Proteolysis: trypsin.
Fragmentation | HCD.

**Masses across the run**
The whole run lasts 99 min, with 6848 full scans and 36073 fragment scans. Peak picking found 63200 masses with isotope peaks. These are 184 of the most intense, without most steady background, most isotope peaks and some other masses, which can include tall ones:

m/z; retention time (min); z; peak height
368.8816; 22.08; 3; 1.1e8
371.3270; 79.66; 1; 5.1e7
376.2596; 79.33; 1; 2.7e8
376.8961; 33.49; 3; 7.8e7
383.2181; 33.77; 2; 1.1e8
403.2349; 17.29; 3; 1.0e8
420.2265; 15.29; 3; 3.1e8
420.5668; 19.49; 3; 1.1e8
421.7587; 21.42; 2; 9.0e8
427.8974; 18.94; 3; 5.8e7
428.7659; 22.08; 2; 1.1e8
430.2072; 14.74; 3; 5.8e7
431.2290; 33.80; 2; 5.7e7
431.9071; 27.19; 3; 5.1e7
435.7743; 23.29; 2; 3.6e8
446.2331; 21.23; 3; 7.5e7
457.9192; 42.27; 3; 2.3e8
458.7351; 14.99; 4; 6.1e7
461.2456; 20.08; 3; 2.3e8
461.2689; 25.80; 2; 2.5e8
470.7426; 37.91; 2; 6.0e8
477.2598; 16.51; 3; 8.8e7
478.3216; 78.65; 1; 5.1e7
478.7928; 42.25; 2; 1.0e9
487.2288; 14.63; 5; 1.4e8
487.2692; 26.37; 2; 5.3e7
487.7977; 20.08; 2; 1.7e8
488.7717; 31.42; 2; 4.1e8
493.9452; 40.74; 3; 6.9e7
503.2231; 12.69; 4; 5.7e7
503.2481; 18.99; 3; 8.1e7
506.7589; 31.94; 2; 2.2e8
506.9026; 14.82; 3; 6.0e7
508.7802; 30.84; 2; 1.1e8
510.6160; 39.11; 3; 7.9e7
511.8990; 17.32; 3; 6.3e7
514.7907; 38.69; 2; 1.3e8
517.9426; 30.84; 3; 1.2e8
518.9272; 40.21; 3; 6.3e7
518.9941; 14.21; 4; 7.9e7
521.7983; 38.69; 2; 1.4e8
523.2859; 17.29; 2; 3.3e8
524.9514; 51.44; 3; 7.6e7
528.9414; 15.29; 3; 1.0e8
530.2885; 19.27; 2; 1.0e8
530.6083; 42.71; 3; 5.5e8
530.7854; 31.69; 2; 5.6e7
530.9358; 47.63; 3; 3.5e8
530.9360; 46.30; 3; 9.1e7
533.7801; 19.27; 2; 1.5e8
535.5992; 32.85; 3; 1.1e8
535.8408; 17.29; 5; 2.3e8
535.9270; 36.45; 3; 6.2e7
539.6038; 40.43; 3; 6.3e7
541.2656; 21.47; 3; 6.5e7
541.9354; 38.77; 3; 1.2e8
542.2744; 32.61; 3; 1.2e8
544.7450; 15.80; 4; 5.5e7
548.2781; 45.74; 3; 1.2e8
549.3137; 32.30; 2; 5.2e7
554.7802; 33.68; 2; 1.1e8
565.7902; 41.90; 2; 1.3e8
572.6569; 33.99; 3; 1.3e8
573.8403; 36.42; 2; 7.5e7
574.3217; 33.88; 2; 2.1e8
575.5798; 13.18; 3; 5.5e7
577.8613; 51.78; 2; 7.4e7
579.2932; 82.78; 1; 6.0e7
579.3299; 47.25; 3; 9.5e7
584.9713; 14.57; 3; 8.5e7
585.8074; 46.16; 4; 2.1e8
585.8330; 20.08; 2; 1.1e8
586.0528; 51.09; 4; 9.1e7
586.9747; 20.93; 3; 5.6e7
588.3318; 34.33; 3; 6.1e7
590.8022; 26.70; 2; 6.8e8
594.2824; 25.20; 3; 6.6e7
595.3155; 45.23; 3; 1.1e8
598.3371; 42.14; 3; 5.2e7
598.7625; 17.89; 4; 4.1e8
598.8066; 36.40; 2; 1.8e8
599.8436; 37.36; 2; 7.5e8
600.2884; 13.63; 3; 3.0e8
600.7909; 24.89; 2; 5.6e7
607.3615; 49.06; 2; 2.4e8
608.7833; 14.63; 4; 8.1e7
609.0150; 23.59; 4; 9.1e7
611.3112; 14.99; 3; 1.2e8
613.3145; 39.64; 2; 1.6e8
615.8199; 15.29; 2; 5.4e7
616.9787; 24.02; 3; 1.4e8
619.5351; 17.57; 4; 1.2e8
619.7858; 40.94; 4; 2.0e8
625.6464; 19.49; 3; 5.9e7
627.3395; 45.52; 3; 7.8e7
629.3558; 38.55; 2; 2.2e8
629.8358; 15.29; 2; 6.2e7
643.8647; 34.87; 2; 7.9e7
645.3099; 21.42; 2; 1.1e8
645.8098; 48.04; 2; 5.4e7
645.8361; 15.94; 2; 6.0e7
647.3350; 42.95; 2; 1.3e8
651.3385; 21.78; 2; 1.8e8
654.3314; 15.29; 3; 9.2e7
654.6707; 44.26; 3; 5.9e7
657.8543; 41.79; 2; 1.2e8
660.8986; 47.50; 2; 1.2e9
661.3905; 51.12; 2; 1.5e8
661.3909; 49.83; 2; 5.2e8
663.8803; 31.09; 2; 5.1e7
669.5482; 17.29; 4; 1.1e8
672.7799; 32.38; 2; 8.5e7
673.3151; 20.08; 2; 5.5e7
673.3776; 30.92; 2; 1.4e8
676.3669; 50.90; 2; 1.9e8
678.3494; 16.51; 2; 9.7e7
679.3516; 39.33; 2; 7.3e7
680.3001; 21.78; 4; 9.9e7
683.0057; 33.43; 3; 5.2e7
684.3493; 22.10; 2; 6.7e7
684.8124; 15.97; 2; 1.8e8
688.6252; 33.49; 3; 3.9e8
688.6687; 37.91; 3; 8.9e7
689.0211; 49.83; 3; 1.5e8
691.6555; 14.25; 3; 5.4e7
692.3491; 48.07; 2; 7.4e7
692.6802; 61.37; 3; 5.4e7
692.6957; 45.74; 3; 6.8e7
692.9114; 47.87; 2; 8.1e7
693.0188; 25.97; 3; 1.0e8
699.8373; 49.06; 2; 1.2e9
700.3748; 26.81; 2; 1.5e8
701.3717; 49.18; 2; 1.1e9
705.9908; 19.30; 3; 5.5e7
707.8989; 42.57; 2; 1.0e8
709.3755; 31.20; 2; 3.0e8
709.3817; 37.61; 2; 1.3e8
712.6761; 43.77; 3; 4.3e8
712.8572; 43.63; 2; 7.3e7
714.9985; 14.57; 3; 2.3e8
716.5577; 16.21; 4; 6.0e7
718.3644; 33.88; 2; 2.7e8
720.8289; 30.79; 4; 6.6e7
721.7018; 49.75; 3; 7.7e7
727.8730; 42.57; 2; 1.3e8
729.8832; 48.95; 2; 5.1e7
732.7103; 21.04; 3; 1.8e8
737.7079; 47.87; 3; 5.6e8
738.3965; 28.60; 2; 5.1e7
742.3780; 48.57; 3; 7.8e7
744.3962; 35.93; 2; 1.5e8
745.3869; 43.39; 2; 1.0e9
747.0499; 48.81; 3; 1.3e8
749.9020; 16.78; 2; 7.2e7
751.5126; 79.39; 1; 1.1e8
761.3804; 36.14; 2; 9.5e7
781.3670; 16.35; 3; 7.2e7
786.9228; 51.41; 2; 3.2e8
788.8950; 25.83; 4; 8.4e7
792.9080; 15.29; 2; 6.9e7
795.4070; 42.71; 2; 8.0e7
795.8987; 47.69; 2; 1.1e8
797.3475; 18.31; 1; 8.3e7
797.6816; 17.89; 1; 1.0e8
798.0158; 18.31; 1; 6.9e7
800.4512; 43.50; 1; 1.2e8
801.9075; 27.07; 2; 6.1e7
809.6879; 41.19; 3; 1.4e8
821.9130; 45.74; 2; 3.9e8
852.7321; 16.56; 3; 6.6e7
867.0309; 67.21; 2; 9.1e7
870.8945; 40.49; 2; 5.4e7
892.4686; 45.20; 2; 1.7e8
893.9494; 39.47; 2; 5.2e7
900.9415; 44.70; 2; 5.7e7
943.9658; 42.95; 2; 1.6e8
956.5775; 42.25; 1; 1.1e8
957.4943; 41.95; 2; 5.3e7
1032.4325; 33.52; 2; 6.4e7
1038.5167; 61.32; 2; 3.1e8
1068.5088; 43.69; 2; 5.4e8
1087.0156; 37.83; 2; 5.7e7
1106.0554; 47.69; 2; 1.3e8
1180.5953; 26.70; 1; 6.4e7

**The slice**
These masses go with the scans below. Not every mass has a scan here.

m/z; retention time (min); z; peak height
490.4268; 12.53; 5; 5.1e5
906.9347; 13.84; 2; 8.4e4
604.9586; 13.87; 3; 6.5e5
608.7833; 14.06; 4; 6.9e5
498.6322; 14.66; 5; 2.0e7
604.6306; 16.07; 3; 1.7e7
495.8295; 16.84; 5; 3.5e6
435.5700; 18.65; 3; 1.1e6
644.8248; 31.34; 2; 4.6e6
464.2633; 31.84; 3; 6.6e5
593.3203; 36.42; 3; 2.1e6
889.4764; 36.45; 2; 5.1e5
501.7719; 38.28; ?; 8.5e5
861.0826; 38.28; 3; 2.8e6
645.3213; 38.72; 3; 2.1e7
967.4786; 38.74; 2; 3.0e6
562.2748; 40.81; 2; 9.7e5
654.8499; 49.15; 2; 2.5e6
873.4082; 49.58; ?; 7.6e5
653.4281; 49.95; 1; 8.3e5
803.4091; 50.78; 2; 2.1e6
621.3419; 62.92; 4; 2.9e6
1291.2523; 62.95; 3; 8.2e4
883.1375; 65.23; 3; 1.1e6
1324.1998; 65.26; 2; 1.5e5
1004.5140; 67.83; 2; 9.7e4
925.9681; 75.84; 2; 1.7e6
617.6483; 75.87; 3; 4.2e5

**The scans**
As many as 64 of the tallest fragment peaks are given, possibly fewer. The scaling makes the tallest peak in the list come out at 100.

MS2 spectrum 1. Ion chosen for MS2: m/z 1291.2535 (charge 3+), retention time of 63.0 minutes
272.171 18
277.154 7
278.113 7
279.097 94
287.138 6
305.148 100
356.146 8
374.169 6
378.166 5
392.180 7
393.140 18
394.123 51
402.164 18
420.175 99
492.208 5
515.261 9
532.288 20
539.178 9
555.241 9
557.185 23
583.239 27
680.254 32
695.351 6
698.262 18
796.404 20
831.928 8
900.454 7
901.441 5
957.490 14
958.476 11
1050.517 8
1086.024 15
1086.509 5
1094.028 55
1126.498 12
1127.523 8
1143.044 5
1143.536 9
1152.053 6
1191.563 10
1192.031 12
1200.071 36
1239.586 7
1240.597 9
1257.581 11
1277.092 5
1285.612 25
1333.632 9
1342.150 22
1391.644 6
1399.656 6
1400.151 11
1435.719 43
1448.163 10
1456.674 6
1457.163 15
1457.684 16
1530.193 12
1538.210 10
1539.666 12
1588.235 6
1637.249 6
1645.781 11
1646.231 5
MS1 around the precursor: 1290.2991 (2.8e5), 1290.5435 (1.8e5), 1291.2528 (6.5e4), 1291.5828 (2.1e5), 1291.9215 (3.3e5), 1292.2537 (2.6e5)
Peak annotations:
272.171: y2
277.154: a2
278.113: internal YN
279.097: internal YD
287.138: b2-H2O
305.148: b2
378.166: internal YDV
392.180: a3
393.140: internal YND
394.123: internal DYD
402.164: b3-H2O
420.175: b3
492.208: internal DVYN
515.261: y4-NH3
532.288: y4
555.241: y10-NH3++
557.185: internal YDYD
583.239: b4
680.254: b5-H2O
695.351: y5
698.262: b5
796.404: y6
831.928: y15++
900.454: y16++
957.490: y17++
1050.517: y19++
1094.028: y20++
1126.498: y10
1143.044: y21-NH3++
1191.563: y22-NH3++
1200.071: y22++
1239.586: y11
1240.597: y11 iso1
1277.092: y24-NH3++
1285.612: y24++
1333.632: y25-NH3++
1342.150: y25++
1399.656: y26++
1400.151: y26++ iso1
1435.719: y13
1448.163: y27-NH3++
1456.674: y27++
1530.193: b28-NH3++
1538.210: y28++
Candidates:
1. (fo)-IYDYDVYNDLGNPDSGENHARPVLGGSETYPYPR, 85%

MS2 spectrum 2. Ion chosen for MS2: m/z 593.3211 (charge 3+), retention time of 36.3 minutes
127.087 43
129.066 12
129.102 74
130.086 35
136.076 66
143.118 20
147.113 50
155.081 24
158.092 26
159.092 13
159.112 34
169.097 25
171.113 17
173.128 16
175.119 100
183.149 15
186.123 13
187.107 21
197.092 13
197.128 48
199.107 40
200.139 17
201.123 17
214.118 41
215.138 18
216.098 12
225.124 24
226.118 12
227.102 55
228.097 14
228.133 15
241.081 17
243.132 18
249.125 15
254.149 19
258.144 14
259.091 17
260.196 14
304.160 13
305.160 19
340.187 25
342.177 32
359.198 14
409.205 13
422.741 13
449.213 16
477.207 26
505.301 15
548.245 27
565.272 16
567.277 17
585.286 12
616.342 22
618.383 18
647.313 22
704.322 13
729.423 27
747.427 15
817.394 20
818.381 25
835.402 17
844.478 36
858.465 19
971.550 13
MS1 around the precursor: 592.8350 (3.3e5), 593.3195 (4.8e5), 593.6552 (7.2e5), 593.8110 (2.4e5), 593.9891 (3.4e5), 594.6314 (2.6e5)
Peak annotations:
129.102: y1-H2O
130.086: y1-NH3
147.113: y1
201.123: y4-NH3++
225.124: b2-NH3
228.133: internal AVG
260.196: y2
340.187: internal PEL
342.177: internal AVGN
409.205: b8-H2O++
422.741: y8++
477.207: b4-NH3
505.301: y5
548.245: b5-NH3
565.272: b5
585.286: internal PELSSA
618.383: y6
647.313: b6-NH3
729.423: y7-H2O
747.427: y7
817.394: b8-H2O
818.381: b8-NH3
835.402: b8
844.478: y8
Candidates:
1. QLDHAVGNVPELSSAIK, 99%

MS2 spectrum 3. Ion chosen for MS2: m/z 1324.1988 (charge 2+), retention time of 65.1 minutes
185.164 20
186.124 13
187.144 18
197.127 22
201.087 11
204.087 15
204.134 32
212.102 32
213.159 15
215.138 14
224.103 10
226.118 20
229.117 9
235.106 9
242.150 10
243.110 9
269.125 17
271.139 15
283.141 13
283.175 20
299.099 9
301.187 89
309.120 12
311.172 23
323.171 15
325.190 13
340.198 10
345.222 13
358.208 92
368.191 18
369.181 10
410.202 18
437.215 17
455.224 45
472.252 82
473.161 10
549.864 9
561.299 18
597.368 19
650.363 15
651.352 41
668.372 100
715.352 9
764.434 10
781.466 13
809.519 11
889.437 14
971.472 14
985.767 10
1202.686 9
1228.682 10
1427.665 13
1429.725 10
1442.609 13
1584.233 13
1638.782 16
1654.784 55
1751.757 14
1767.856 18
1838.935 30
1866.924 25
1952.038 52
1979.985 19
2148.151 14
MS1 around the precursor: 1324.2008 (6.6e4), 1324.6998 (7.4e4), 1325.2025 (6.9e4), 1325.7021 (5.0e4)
Peak annotations:
185.164: a2
186.124: y2-H2O
197.127: internal PV
204.134: y2
212.102: internal GPG
213.159: b2
229.117: internal DL
243.110: internal NQ
269.125: internal NGP
271.139: internal VNG
283.175: y3-H2O
301.187: y3
311.172: internal PVN
340.198: y4-H2O
358.208: y4
368.191: internal PVNG
455.224: y5-NH3
472.252: y5
473.161: internal NQDD
651.352: y7-NH3
668.372: y7
764.434: y8-NH3
781.466: y8
1654.784: b14
1767.856: b15
1838.935: a16
1866.924: b16
Candidates:
1. LVNQDDEEDLRLVDLVIPVNGPGK, 90%

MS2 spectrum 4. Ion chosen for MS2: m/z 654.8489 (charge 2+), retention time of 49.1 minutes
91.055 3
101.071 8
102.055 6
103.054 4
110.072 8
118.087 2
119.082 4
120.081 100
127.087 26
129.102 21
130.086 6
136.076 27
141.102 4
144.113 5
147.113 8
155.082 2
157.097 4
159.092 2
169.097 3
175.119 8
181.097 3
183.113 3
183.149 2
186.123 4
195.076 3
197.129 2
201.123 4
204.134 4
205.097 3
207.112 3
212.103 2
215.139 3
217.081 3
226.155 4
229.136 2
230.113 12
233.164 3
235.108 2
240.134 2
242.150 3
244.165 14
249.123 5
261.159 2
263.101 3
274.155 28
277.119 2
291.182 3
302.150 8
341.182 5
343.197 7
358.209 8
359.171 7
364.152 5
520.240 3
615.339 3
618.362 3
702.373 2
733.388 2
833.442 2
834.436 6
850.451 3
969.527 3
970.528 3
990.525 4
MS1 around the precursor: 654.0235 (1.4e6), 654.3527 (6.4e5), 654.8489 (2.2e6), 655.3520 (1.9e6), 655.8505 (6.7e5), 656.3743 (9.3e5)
Peak annotations: -
Candidates: no peptide assigned

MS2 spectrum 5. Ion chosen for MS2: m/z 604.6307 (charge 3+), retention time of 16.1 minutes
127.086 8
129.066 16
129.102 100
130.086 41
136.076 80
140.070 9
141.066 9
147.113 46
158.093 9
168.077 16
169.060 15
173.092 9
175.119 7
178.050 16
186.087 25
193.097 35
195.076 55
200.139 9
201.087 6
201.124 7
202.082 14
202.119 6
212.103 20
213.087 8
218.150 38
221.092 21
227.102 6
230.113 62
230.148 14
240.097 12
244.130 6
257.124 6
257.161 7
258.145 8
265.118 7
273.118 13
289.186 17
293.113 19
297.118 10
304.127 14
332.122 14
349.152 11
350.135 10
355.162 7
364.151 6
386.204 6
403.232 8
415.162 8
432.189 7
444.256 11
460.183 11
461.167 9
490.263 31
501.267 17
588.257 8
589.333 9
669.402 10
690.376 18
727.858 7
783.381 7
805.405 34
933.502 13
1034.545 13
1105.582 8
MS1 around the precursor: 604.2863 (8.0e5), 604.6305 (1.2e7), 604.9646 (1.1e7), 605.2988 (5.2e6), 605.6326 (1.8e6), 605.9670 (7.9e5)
Peak annotations:
129.102: y1-H2O
130.086: y1-NH3
136.076: imm. Y
147.113: y1
158.093: internal QG-CO
173.092: internal AT
186.087: internal QG
193.097: internal GY-CO
200.139: y2-H2O
201.087: internal EA
201.124: y2-NH3
202.082: internal SN
202.119: y4++
212.103: b2-H2O
213.087: b2-NH3
218.150: y2
221.092: internal GY
230.113: b2
230.148: internal TK
244.130: internal KD
257.124: internal QQ
265.118: internal YE-CO
273.118: internal SNA
289.186: y3
293.113: internal YE
332.122: internal GYE-H2O
349.152: internal QGY
350.135: internal GYE
364.151: internal YEA
386.204: y4-NH3
403.232: y4
490.263: y5
589.333: y6
690.376: y7
727.858: y14++
783.381: y15-NH3++
805.405: y8
933.502: y9
1034.545: y10
1105.582: y11
Candidates:
1. TQQGYEATKDTVSNAAK, 99%

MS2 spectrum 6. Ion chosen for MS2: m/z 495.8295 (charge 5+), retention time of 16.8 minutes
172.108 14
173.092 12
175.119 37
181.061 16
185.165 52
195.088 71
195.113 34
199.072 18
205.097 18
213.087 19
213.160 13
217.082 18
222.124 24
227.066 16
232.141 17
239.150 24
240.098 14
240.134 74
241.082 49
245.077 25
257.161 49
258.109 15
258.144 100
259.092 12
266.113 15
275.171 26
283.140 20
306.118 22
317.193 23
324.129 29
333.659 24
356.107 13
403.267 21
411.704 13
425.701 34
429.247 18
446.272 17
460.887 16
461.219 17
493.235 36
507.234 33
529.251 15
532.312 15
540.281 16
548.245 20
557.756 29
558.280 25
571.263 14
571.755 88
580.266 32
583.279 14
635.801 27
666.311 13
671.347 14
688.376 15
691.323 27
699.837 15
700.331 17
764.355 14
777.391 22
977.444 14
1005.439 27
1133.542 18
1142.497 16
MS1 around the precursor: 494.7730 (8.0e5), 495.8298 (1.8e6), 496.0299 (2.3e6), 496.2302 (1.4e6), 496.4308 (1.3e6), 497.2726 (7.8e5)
Peak annotations:
195.088: b2
257.161: y2-H2O
258.144: y2-NH3
275.171: y2
306.118: b3-H2O
324.129: b3
333.659: b5++
425.701: b7++
429.247: y3-NH3
446.272: y3
507.234: b8++
529.251: internal GEWR
548.245: b13+++
571.755: b9++
635.801: b10++
666.311: b5
691.323: b11-NH3++
699.837: b11++
764.355: b12++
1142.497: b9
Candidates:
1. HGEWRPSYEKQEDEEEK(carb)QK, 75%

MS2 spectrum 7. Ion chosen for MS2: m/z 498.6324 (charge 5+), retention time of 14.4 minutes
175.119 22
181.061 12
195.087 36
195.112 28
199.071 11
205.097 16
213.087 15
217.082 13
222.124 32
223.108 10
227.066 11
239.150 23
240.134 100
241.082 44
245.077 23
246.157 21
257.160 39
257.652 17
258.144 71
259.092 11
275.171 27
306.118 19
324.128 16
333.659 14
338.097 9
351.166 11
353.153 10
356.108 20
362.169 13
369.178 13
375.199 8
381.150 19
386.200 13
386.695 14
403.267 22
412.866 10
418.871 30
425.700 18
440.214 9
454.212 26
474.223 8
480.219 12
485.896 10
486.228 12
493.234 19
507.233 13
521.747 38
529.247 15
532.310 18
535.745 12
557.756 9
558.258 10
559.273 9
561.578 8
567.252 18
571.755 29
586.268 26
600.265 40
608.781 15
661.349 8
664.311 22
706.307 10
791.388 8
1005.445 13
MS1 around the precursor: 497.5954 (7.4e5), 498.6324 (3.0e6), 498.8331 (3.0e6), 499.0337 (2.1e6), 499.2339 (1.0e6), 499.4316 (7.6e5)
Peak annotations:
195.087: b1
257.160: y2-H2O
257.652: y4-H2O++
258.144: y2-NH3
275.171: y2
353.153: a3
362.169: b5++
381.150: b3
386.695: y6-H2O++
403.267: y3
454.212: b7++
485.896: b11+++
486.228: b11+++ iso1
532.310: y4
535.745: b8++
567.252: b13+++
600.265: b9++
661.349: y5
664.311: b10++
706.307: b5-NH3
Candidates:
1. (cam)-HGEWRPSYEKQEDEEEKQK, 25%
2. HGE(cam)WRPSYEKQEDEEEKQK, 20%
3. HGEWRPSYEK(cam)QEDEEEKQK, 15%
4. HGEWRPSYE(cam)KQEDEEEKQK, 5%
The peaks do not settle the modification site.

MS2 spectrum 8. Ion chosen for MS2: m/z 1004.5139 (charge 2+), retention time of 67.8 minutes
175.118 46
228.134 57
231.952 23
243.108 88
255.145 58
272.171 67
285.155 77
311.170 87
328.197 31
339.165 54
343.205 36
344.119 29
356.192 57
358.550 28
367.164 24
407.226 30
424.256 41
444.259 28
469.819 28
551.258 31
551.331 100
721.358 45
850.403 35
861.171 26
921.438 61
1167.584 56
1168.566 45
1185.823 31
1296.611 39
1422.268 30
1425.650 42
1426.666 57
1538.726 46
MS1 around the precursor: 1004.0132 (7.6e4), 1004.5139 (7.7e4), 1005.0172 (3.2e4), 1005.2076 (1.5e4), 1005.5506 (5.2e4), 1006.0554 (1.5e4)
Peak annotations:
175.118: y1
228.134: b2
243.108: internal NGA
255.145: y2-NH3
272.171: y2
285.155: b3
328.197: a4
339.165: b4-NH3
343.205: y3
356.192: b4
444.259: y4
721.358: y6
850.403: y7
921.438: y8
1167.584: y10
1296.611: y11
1425.650: y12
1538.726: y13
Candidates:
1. LNGALLEEFVAENYTAPR via the M+1 peak, 99%

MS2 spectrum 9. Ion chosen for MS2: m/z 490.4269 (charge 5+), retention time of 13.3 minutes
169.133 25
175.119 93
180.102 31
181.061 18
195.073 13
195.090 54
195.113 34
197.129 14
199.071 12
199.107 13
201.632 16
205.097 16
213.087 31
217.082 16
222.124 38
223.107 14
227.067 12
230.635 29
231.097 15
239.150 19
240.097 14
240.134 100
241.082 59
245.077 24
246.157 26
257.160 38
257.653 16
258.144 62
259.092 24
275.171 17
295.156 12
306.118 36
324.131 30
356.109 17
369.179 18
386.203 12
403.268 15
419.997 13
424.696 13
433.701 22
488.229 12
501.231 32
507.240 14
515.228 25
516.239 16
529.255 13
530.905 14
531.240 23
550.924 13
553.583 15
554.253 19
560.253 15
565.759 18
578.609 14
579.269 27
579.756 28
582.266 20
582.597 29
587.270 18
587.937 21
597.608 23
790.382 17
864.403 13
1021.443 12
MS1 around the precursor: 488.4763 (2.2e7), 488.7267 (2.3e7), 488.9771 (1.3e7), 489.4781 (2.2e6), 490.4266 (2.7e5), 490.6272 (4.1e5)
Peak annotations:
195.090: b2
257.160: y2-H2O
257.653: y4-H2O++
258.144: y2-NH3
275.171: y2
306.118: b3-H2O
324.131: b3
386.203: internal EKQ
403.268: y3
424.696: b7-H2O++
433.701: b7++
488.229: internal EW(ox)R
501.231: internal KQED
515.228: b8++
553.583: b13+++
579.756: b9++
790.382: y6
Candidates:
1. HGEW(ox)RPSYEKQEDEEEKQK, 30%
2. HGEWRP(ox)SYEKQEDEEEKQK, 5%
The peaks do not settle the modification site.

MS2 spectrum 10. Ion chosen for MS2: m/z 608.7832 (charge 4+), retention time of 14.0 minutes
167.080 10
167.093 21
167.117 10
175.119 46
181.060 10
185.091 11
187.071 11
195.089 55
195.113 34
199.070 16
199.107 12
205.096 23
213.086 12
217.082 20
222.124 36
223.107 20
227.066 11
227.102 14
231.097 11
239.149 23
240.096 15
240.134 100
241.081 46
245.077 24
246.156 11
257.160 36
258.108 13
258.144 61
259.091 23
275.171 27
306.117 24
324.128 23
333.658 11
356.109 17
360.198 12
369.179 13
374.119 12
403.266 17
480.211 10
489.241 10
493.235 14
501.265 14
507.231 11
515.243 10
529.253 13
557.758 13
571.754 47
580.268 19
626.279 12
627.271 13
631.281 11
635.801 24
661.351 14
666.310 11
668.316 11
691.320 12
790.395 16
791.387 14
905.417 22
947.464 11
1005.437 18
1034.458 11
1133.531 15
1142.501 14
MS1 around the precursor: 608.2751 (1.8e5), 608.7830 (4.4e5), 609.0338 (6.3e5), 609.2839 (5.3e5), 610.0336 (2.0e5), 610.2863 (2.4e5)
Peak annotations:
167.093: a2
195.089: b2
257.160: y2-H2O
258.144: y2-NH3
275.171: y2
306.117: b3-H2O
324.128: b3
333.658: b5++
356.109: internal EDE-H2O
374.119: internal EDE
403.266: y3
507.231: b8++
515.243: internal EKQE
529.253: internal GEWR
571.754: b9++
635.801: b10++
661.351: y5
666.310: b5
691.320: b11-NH3++
790.395: y6
905.417: y7
1034.458: y8
1142.501: b9
Candidates:
1. HGEWRPSYEKQEDEEEKQK, 99%

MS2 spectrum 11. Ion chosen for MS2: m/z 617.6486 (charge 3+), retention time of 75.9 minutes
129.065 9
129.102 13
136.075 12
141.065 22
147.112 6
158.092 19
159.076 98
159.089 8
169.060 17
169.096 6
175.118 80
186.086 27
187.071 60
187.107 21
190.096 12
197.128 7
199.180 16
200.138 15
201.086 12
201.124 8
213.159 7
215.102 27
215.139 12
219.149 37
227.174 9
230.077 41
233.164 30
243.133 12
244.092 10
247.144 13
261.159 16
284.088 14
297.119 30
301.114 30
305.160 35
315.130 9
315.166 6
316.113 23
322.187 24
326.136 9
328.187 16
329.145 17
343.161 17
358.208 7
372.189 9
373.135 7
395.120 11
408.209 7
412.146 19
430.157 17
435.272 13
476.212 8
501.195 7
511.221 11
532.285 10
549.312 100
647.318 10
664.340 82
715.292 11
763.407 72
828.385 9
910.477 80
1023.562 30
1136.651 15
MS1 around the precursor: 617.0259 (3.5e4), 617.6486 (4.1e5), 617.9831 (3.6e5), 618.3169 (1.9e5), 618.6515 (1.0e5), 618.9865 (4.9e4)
Peak annotations:
158.092: y1-NH3
159.076: a2
169.060: b2-H2O
175.118: y1
186.086: internal GQ
187.071: b2
187.107: internal DV-CO
199.180: internal LL-CO
201.086: internal AE
213.159: internal VL
215.102: internal DV
219.149: internal FV-CO
227.174: internal LL
230.077: internal DN
233.164: internal LF-CO
244.092: internal QD
247.144: internal FV
261.159: internal LF
297.119: internal EGQ-H2O
301.114: internal GQD
305.160: y2-NH3
315.130: internal EGQ
316.113: b3
322.187: y2
328.187: internal DVL
329.145: internal VDN
343.161: internal QDV
373.135: b4
430.157: internal EGQD
435.272: y3
476.212: internal FVDN
501.195: b5
532.285: y4-NH3
549.312: y4
647.318: y5-NH3
664.340: y5
715.292: b7
763.407: y6
910.477: y7
1023.562: y8
1136.651: y9
Candidates:
1. DAEGQDVLLFVDNIFR, 99%

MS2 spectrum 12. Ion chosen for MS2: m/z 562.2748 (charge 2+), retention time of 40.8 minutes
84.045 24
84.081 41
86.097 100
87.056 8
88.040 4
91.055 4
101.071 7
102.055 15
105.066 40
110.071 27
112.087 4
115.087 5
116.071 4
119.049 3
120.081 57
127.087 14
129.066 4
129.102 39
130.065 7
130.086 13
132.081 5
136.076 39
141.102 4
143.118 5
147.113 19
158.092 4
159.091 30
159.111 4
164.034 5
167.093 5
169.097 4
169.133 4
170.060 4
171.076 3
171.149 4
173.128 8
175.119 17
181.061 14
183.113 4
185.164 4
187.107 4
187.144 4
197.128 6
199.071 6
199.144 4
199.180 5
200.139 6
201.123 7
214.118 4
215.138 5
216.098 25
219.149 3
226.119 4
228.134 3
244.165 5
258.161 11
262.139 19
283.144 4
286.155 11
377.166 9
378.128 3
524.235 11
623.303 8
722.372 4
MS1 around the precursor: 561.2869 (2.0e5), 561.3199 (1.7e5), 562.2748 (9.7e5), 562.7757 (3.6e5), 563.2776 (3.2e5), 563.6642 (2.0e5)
Peak annotations:
84.045: imm. Q-NH3
84.081: imm. K-NH3
88.040: imm. D
101.071: imm. Q
120.081: imm. F
129.102: y1-H2O
130.086: y1-NH3
147.113: y1
159.091: imm. W
199.071: b2-NH3
216.098: b2
262.139: y2
377.166: y3
378.128: internal FDD
524.235: y4
623.303: y5
722.372: y6
Candidates:
1. SQWVVFDDK, 99%

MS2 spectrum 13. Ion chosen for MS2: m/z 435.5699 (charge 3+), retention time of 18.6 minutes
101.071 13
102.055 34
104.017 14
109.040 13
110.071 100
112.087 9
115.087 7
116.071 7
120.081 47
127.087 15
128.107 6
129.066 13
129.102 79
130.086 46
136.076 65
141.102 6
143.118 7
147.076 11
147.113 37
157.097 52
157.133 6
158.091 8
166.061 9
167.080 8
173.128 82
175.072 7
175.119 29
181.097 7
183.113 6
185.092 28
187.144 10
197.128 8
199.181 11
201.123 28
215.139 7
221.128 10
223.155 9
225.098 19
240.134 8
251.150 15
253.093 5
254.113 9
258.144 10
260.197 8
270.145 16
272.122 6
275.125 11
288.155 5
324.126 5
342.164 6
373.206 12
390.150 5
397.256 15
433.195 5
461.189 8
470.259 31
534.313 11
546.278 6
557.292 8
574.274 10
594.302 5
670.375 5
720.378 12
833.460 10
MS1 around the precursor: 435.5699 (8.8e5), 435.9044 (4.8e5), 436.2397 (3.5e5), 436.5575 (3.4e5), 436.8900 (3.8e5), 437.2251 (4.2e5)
Peak annotations:
110.071: imm. H
129.102: y1-H2O
130.086: y1-NH3
147.113: y1
157.097: a2
167.080: b2-H2O
185.092: b2
254.113: b3-H2O
260.197: y2
270.145: internal SSL-H2O
272.122: b3
288.155: internal SSL
390.150: internal DHH
397.256: y3
461.189: internal ADHH
534.313: y4
720.378: y6
833.460: y7
Candidates:
1. SPSSLLADHHIK, 99%

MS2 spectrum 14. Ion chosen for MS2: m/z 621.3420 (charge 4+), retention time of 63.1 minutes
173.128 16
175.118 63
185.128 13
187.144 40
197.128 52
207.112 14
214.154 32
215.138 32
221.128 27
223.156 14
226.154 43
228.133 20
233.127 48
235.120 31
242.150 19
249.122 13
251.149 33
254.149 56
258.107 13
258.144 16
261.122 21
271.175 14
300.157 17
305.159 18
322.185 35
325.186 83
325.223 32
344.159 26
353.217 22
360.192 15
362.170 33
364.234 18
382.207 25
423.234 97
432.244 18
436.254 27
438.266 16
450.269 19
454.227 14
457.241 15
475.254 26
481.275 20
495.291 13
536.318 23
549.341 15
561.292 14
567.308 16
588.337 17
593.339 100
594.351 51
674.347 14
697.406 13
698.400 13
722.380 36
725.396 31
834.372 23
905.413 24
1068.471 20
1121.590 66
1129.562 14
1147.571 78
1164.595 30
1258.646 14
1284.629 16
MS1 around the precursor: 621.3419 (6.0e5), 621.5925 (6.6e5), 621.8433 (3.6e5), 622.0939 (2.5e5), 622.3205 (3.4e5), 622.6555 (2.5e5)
Peak annotations: -
Candidates: no peptide assigned

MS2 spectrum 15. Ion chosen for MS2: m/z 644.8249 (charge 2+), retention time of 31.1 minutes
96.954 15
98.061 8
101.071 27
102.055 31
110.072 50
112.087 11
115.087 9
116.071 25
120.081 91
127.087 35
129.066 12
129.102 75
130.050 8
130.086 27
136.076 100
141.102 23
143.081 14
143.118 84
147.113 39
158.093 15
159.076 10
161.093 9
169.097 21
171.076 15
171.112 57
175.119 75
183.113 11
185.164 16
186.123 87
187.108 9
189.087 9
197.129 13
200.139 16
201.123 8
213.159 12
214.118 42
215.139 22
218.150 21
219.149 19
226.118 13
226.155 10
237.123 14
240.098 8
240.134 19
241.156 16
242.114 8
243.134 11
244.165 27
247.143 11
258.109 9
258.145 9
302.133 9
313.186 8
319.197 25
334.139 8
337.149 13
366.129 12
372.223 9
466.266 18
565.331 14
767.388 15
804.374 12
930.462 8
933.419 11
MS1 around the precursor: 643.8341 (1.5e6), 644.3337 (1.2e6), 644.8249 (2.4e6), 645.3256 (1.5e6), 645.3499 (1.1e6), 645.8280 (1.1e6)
Peak annotations:
120.081: imm. F
129.102: y1-H2O
130.086: y1-NH3
136.076: imm. Y
143.118: a2
147.113: y1
171.112: b2
200.139: y2-H2O
201.123: y2-NH3
218.150: y2
240.134: b3-H2O
258.145: b3
302.133: internal SDV
319.197: y3
366.129: internal YSD
466.266: y4
565.331: y5
767.388: y7
930.462: y8
Candidates:
1. VASTYSDVFTAK, 99%

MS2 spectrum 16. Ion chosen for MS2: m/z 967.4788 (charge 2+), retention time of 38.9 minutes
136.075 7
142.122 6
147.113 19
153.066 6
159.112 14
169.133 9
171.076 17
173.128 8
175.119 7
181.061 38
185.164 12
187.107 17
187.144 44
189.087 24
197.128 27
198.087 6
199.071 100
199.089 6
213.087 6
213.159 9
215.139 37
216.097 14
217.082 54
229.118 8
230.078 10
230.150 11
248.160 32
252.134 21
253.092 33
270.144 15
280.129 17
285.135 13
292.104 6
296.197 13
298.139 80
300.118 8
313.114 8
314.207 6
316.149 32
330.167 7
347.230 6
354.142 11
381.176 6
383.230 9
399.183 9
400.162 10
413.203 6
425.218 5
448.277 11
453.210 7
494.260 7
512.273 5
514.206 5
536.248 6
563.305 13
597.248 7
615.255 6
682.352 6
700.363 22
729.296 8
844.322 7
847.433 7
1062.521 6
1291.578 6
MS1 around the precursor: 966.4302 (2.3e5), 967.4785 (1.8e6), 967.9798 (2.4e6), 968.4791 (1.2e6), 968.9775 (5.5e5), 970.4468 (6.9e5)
Peak annotations:
147.113: y1
159.112: internal SV-CO
185.164: internal VL-CO
187.107: internal SV
187.144: internal LT-CO
189.087: a2
197.128: internal LT-H2O
198.087: internal NT-H2O
199.071: b2-H2O
213.159: internal VL
215.139: internal LT
216.097: internal NT
217.082: b2
229.118: internal LD
230.078: internal DN
230.150: y2-H2O
248.160: y2
253.092: internal HD
285.135: internal FH
296.197: internal VLT-H2O
298.139: b3-H2O
314.207: internal VLT
316.149: b3
330.167: internal TLD
347.230: y3
354.142: internal HDT
400.162: internal FHD
448.277: y4
453.210: internal HDTV
512.273: b5-H2O
514.206: internal NFHD
563.305: y5
682.352: y6-H2O
700.363: y6
847.433: y7
1062.521: y9
Candidates:
1. ESVLTLDNTNFHDTVTK, 99%

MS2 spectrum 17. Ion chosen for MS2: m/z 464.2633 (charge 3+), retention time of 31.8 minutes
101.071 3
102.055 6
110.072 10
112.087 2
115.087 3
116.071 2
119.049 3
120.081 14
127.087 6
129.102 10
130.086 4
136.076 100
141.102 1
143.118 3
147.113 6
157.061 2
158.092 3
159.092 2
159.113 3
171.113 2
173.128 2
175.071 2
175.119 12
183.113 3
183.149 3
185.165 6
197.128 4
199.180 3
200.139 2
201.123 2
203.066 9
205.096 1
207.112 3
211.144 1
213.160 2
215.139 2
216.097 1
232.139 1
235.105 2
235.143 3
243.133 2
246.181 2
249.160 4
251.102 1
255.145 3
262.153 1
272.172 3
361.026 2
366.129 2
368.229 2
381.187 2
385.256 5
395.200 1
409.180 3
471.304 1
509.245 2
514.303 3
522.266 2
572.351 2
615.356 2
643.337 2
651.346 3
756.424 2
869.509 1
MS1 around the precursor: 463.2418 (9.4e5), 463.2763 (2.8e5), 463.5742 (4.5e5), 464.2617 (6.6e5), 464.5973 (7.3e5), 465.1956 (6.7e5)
Peak annotations:
102.055: imm. E
110.072: imm. H
112.087: imm. R-NH3
158.092: y1-NH3
175.119: y1
205.096: b4++
368.229: y3-NH3
381.187: a4
385.256: y3
409.180: b4
514.303: y4
522.266: b5
643.337: y5
756.424: y6
869.509: y7
Candidates:
1. PSSHLLLEEPIR, 65%
2. HSSPLLLEEPIR, 10%
More than one peptide fits the precursor and some of the fragments.

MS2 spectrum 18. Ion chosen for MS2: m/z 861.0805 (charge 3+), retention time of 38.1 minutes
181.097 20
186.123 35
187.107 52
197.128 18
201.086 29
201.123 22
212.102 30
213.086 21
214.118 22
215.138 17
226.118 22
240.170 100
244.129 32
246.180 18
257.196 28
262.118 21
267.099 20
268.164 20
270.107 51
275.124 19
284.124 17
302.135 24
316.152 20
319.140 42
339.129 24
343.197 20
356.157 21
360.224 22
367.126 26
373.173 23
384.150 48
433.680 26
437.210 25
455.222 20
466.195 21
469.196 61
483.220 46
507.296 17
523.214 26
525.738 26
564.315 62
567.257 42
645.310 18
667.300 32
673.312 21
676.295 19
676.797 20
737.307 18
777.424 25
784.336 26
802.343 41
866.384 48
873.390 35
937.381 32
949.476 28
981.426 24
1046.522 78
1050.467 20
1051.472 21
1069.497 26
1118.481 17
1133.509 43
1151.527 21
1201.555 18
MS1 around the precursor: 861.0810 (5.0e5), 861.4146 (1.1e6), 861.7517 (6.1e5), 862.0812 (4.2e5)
Peak annotations: -
Candidates: unidentified

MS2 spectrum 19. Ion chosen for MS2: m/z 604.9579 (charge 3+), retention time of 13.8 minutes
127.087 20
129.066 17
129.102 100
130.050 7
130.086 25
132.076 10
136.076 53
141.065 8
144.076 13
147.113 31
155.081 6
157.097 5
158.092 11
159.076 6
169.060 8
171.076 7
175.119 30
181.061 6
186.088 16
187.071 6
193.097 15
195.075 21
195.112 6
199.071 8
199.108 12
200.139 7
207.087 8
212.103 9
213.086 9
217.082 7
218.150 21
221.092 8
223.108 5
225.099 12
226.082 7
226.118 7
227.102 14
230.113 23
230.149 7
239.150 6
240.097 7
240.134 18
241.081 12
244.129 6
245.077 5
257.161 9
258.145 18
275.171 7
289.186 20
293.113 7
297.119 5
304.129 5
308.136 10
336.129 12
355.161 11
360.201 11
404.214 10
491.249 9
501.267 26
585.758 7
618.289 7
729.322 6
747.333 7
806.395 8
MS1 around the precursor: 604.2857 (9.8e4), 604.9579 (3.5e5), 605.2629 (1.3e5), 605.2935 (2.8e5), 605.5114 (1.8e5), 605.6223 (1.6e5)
Compared with scan 5, the neutral mass is about 0.98 Da heavier. The peaks in common include scan 5's b2, y1, y2 and y3. Moved by the same mass: that scan's y4 to 404.214, y5 to 491.249, y8 to 806.395.
Peak annotations:
129.102: y1-H2O
130.086: y1-NH3
136.076: imm. Y
147.113: y1
200.139: y2-H2O
212.103: b2-H2O
213.086: b2-NH3
218.150: y2
230.113: b2
289.186: y3
404.214: y4
491.249: y5
806.395: y8
Candidates:
1. TQQGYEATKDTVSN(deam)AAK, 90%

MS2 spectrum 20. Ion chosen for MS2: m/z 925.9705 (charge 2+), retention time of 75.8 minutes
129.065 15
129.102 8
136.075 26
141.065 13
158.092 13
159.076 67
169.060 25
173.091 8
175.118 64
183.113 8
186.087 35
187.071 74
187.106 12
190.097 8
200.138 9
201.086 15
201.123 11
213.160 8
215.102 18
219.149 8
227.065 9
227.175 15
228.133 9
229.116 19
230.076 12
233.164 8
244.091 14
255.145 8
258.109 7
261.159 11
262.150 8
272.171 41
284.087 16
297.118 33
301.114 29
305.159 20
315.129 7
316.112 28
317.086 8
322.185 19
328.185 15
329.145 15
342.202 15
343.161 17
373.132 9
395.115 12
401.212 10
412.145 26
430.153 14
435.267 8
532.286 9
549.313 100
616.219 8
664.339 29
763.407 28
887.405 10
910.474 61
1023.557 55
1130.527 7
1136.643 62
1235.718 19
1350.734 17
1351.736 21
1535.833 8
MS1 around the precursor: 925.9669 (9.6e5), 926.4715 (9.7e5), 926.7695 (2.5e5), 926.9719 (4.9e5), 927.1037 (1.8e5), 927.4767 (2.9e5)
Same neutral mass as scan 11, at another charge and at about the same time. Recurring here: that scan's y2, y3, y4, y5, y6, y7, y8 and y9.
Peak annotations:
158.092: y1-NH3
159.076: a2
169.060: b2-H2O
173.091: internal AE-CO
175.118: y1
186.087: internal GQ
187.071: b2
187.106: internal DV-CO
200.138: internal NI-CO
201.086: internal AE
213.160: internal VL
215.102: internal DV
227.175: internal LL
228.133: internal NI
230.076: internal DN
233.164: internal LF-CO
244.091: internal QD
258.109: internal AEG
261.159: internal LF
297.118: internal EGQ-H2O
301.114: internal GQD
305.159: y2-NH3
315.129: internal EGQ
316.112: b3
322.185: y2
328.185: internal DVL
329.145: internal VDN
343.161: internal QDV
373.132: b4
430.153: internal EGQD
435.267: y3
532.286: y4-NH3
549.313: y4
616.219: b6
664.339: y5
763.407: y6
910.474: y7
1023.557: y8
1136.643: y9
1235.718: y10
1350.734: y11
1351.736: y11 iso1
Candidates:
1. DAEGQDVLLFVDNIFR, 99%

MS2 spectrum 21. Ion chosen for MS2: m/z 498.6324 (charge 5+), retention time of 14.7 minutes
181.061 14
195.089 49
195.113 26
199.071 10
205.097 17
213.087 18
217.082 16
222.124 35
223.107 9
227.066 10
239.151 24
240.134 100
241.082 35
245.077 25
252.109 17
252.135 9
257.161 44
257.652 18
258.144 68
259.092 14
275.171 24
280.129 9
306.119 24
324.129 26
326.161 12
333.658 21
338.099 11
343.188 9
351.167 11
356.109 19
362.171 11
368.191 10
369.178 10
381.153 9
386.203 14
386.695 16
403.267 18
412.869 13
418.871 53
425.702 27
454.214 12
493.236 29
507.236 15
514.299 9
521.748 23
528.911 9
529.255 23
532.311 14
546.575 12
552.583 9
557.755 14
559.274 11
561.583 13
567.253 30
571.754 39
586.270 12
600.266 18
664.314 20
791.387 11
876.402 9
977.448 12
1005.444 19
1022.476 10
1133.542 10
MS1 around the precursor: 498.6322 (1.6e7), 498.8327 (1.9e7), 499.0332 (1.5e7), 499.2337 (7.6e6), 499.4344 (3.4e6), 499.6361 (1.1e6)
Peak annotations:
195.089: b2
257.161: y2-H2O
257.652: y4-H2O++
258.144: y2-NH3
275.171: y2
306.119: b3-H2O
324.129: b3
333.658: b5++
368.191: internal EKQ-H2O
386.203: internal EKQ
386.695: y6-H2O++
403.267: y3
425.702: b7++
507.236: b8++
514.299: y4-H2O
528.911: b12+++
529.255: internal GEWR
532.311: y4
567.253: b13+++
571.754: b9++
664.314: b10++
Candidates:
1. HGEWRPSYEK(cam)QEDEEEKQK, 50%
2. HGEWRPSYE(cam)KQEDEEEKQK, 10%
3. (cam)-HGEWRPSYEKQEDEEEKQK, 5%
The peaks do not settle the modification site.

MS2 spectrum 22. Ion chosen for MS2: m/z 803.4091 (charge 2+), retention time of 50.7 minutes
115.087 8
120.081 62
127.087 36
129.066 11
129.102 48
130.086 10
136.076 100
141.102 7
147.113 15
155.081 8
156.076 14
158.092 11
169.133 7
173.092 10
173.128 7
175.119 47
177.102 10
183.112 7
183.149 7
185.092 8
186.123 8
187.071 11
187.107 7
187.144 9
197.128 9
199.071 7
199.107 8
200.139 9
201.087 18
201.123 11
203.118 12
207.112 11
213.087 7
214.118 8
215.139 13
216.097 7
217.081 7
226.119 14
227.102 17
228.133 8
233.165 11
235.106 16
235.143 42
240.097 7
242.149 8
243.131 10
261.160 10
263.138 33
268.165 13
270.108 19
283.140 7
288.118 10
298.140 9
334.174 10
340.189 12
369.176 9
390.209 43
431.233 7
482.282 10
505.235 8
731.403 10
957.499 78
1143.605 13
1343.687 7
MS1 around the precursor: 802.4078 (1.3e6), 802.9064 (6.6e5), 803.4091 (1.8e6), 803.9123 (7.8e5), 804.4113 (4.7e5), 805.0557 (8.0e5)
Peak annotations:
136.076: imm. Y
158.092: y1-NH3
175.119: y1
216.097: internal SAG
235.143: a2
263.138: b2
270.108: internal AES-H2O
288.118: internal AES
334.174: b3
340.189: internal PEL
390.209: y4
505.235: y5
731.403: y7
957.499: y9
1143.605: y11
1343.687: y13
Candidates:
1. VYAESVPELLDSAGR, 99%

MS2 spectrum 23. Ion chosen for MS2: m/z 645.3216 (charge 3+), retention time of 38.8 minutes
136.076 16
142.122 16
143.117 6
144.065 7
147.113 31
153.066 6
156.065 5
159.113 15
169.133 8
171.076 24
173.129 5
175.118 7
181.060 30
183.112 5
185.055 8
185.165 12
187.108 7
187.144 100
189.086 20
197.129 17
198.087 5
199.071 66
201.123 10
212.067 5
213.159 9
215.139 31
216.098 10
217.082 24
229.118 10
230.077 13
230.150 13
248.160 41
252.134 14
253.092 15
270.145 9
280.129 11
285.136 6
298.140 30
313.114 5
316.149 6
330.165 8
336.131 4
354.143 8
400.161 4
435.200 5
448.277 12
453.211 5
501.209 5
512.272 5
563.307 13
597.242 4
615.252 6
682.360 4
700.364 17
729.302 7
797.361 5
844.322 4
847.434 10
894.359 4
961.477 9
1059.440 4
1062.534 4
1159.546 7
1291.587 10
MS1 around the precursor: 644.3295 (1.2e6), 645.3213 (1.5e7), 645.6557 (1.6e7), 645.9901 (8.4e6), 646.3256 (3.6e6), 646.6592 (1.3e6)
Same neutral mass as scan 16, at another charge and at about the same time. The peaks in common include that scan's b3, y1, y2, y4, y5, y6, y7 and y9.
Peak annotations:
147.113: y1
189.086: a2
199.071: b2-H2O
217.082: b2
230.150: y2-H2O
248.160: y2
298.140: b3-H2O
316.149: b3
330.165: internal TLD
336.131: internal HDT-H2O
354.143: internal HDT
400.161: internal FHD
448.277: y4
453.211: internal HDTV
501.209: internal FHDT
512.272: b5-H2O
563.307: y5
682.360: y6-H2O
700.364: y6
847.434: y7
961.477: y8
1062.534: y9
1159.546: y10-NH3
1291.587: y11
Candidates:
1. ESVLTLDNTNFHDTVTK, 99%

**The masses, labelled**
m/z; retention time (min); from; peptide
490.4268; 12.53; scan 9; HGEW(ox)RPSYEKQEDEEEKQK (only a guess)
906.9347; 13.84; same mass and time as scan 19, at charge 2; TQQGYEATKDTVSN(deam)AAK
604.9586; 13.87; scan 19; TQQGYEATKDTVSN(deam)AAK
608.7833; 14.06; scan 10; HGEWRPSYEKQEDEEEKQK
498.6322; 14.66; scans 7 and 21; HGEWRPSYEK(cam)QEDEEEKQK (only a guess)
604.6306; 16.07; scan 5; TQQGYEATKDTVSNAAK
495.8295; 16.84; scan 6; HGEWRPSYEKQEDEEEK(carb)QK (uncertain)
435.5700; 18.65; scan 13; SPSSLLADHHIK
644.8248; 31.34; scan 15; VASTYSDVFTAK
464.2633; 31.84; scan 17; PSSHLLLEEPIR (uncertain)
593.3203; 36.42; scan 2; QLDHAVGNVPELSSAIK
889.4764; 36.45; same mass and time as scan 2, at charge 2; QLDHAVGNVPELSSAIK
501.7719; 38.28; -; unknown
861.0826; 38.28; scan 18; unknown
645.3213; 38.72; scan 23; ESVLTLDNTNFHDTVTK
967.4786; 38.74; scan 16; ESVLTLDNTNFHDTVTK
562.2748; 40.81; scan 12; SQWVVFDDK
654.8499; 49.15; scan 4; unknown
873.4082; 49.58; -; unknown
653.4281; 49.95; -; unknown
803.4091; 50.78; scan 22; VYAESVPELLDSAGR
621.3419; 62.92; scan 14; unknown
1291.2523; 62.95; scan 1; (fo)-IYDYDVYNDLGNPDSGENHARPVLGGSETYPYPR
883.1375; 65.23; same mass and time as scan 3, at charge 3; LVNQDDEEDLRLVDLVIPVNGPGK
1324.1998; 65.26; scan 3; LVNQDDEEDLRLVDLVIPVNGPGK
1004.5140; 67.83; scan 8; LNGALLEEFVAENYTAPR via the M+1 peak
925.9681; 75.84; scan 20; DAEGQDVLLFVDNIFR
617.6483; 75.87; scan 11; DAEGQDVLLFVDNIFR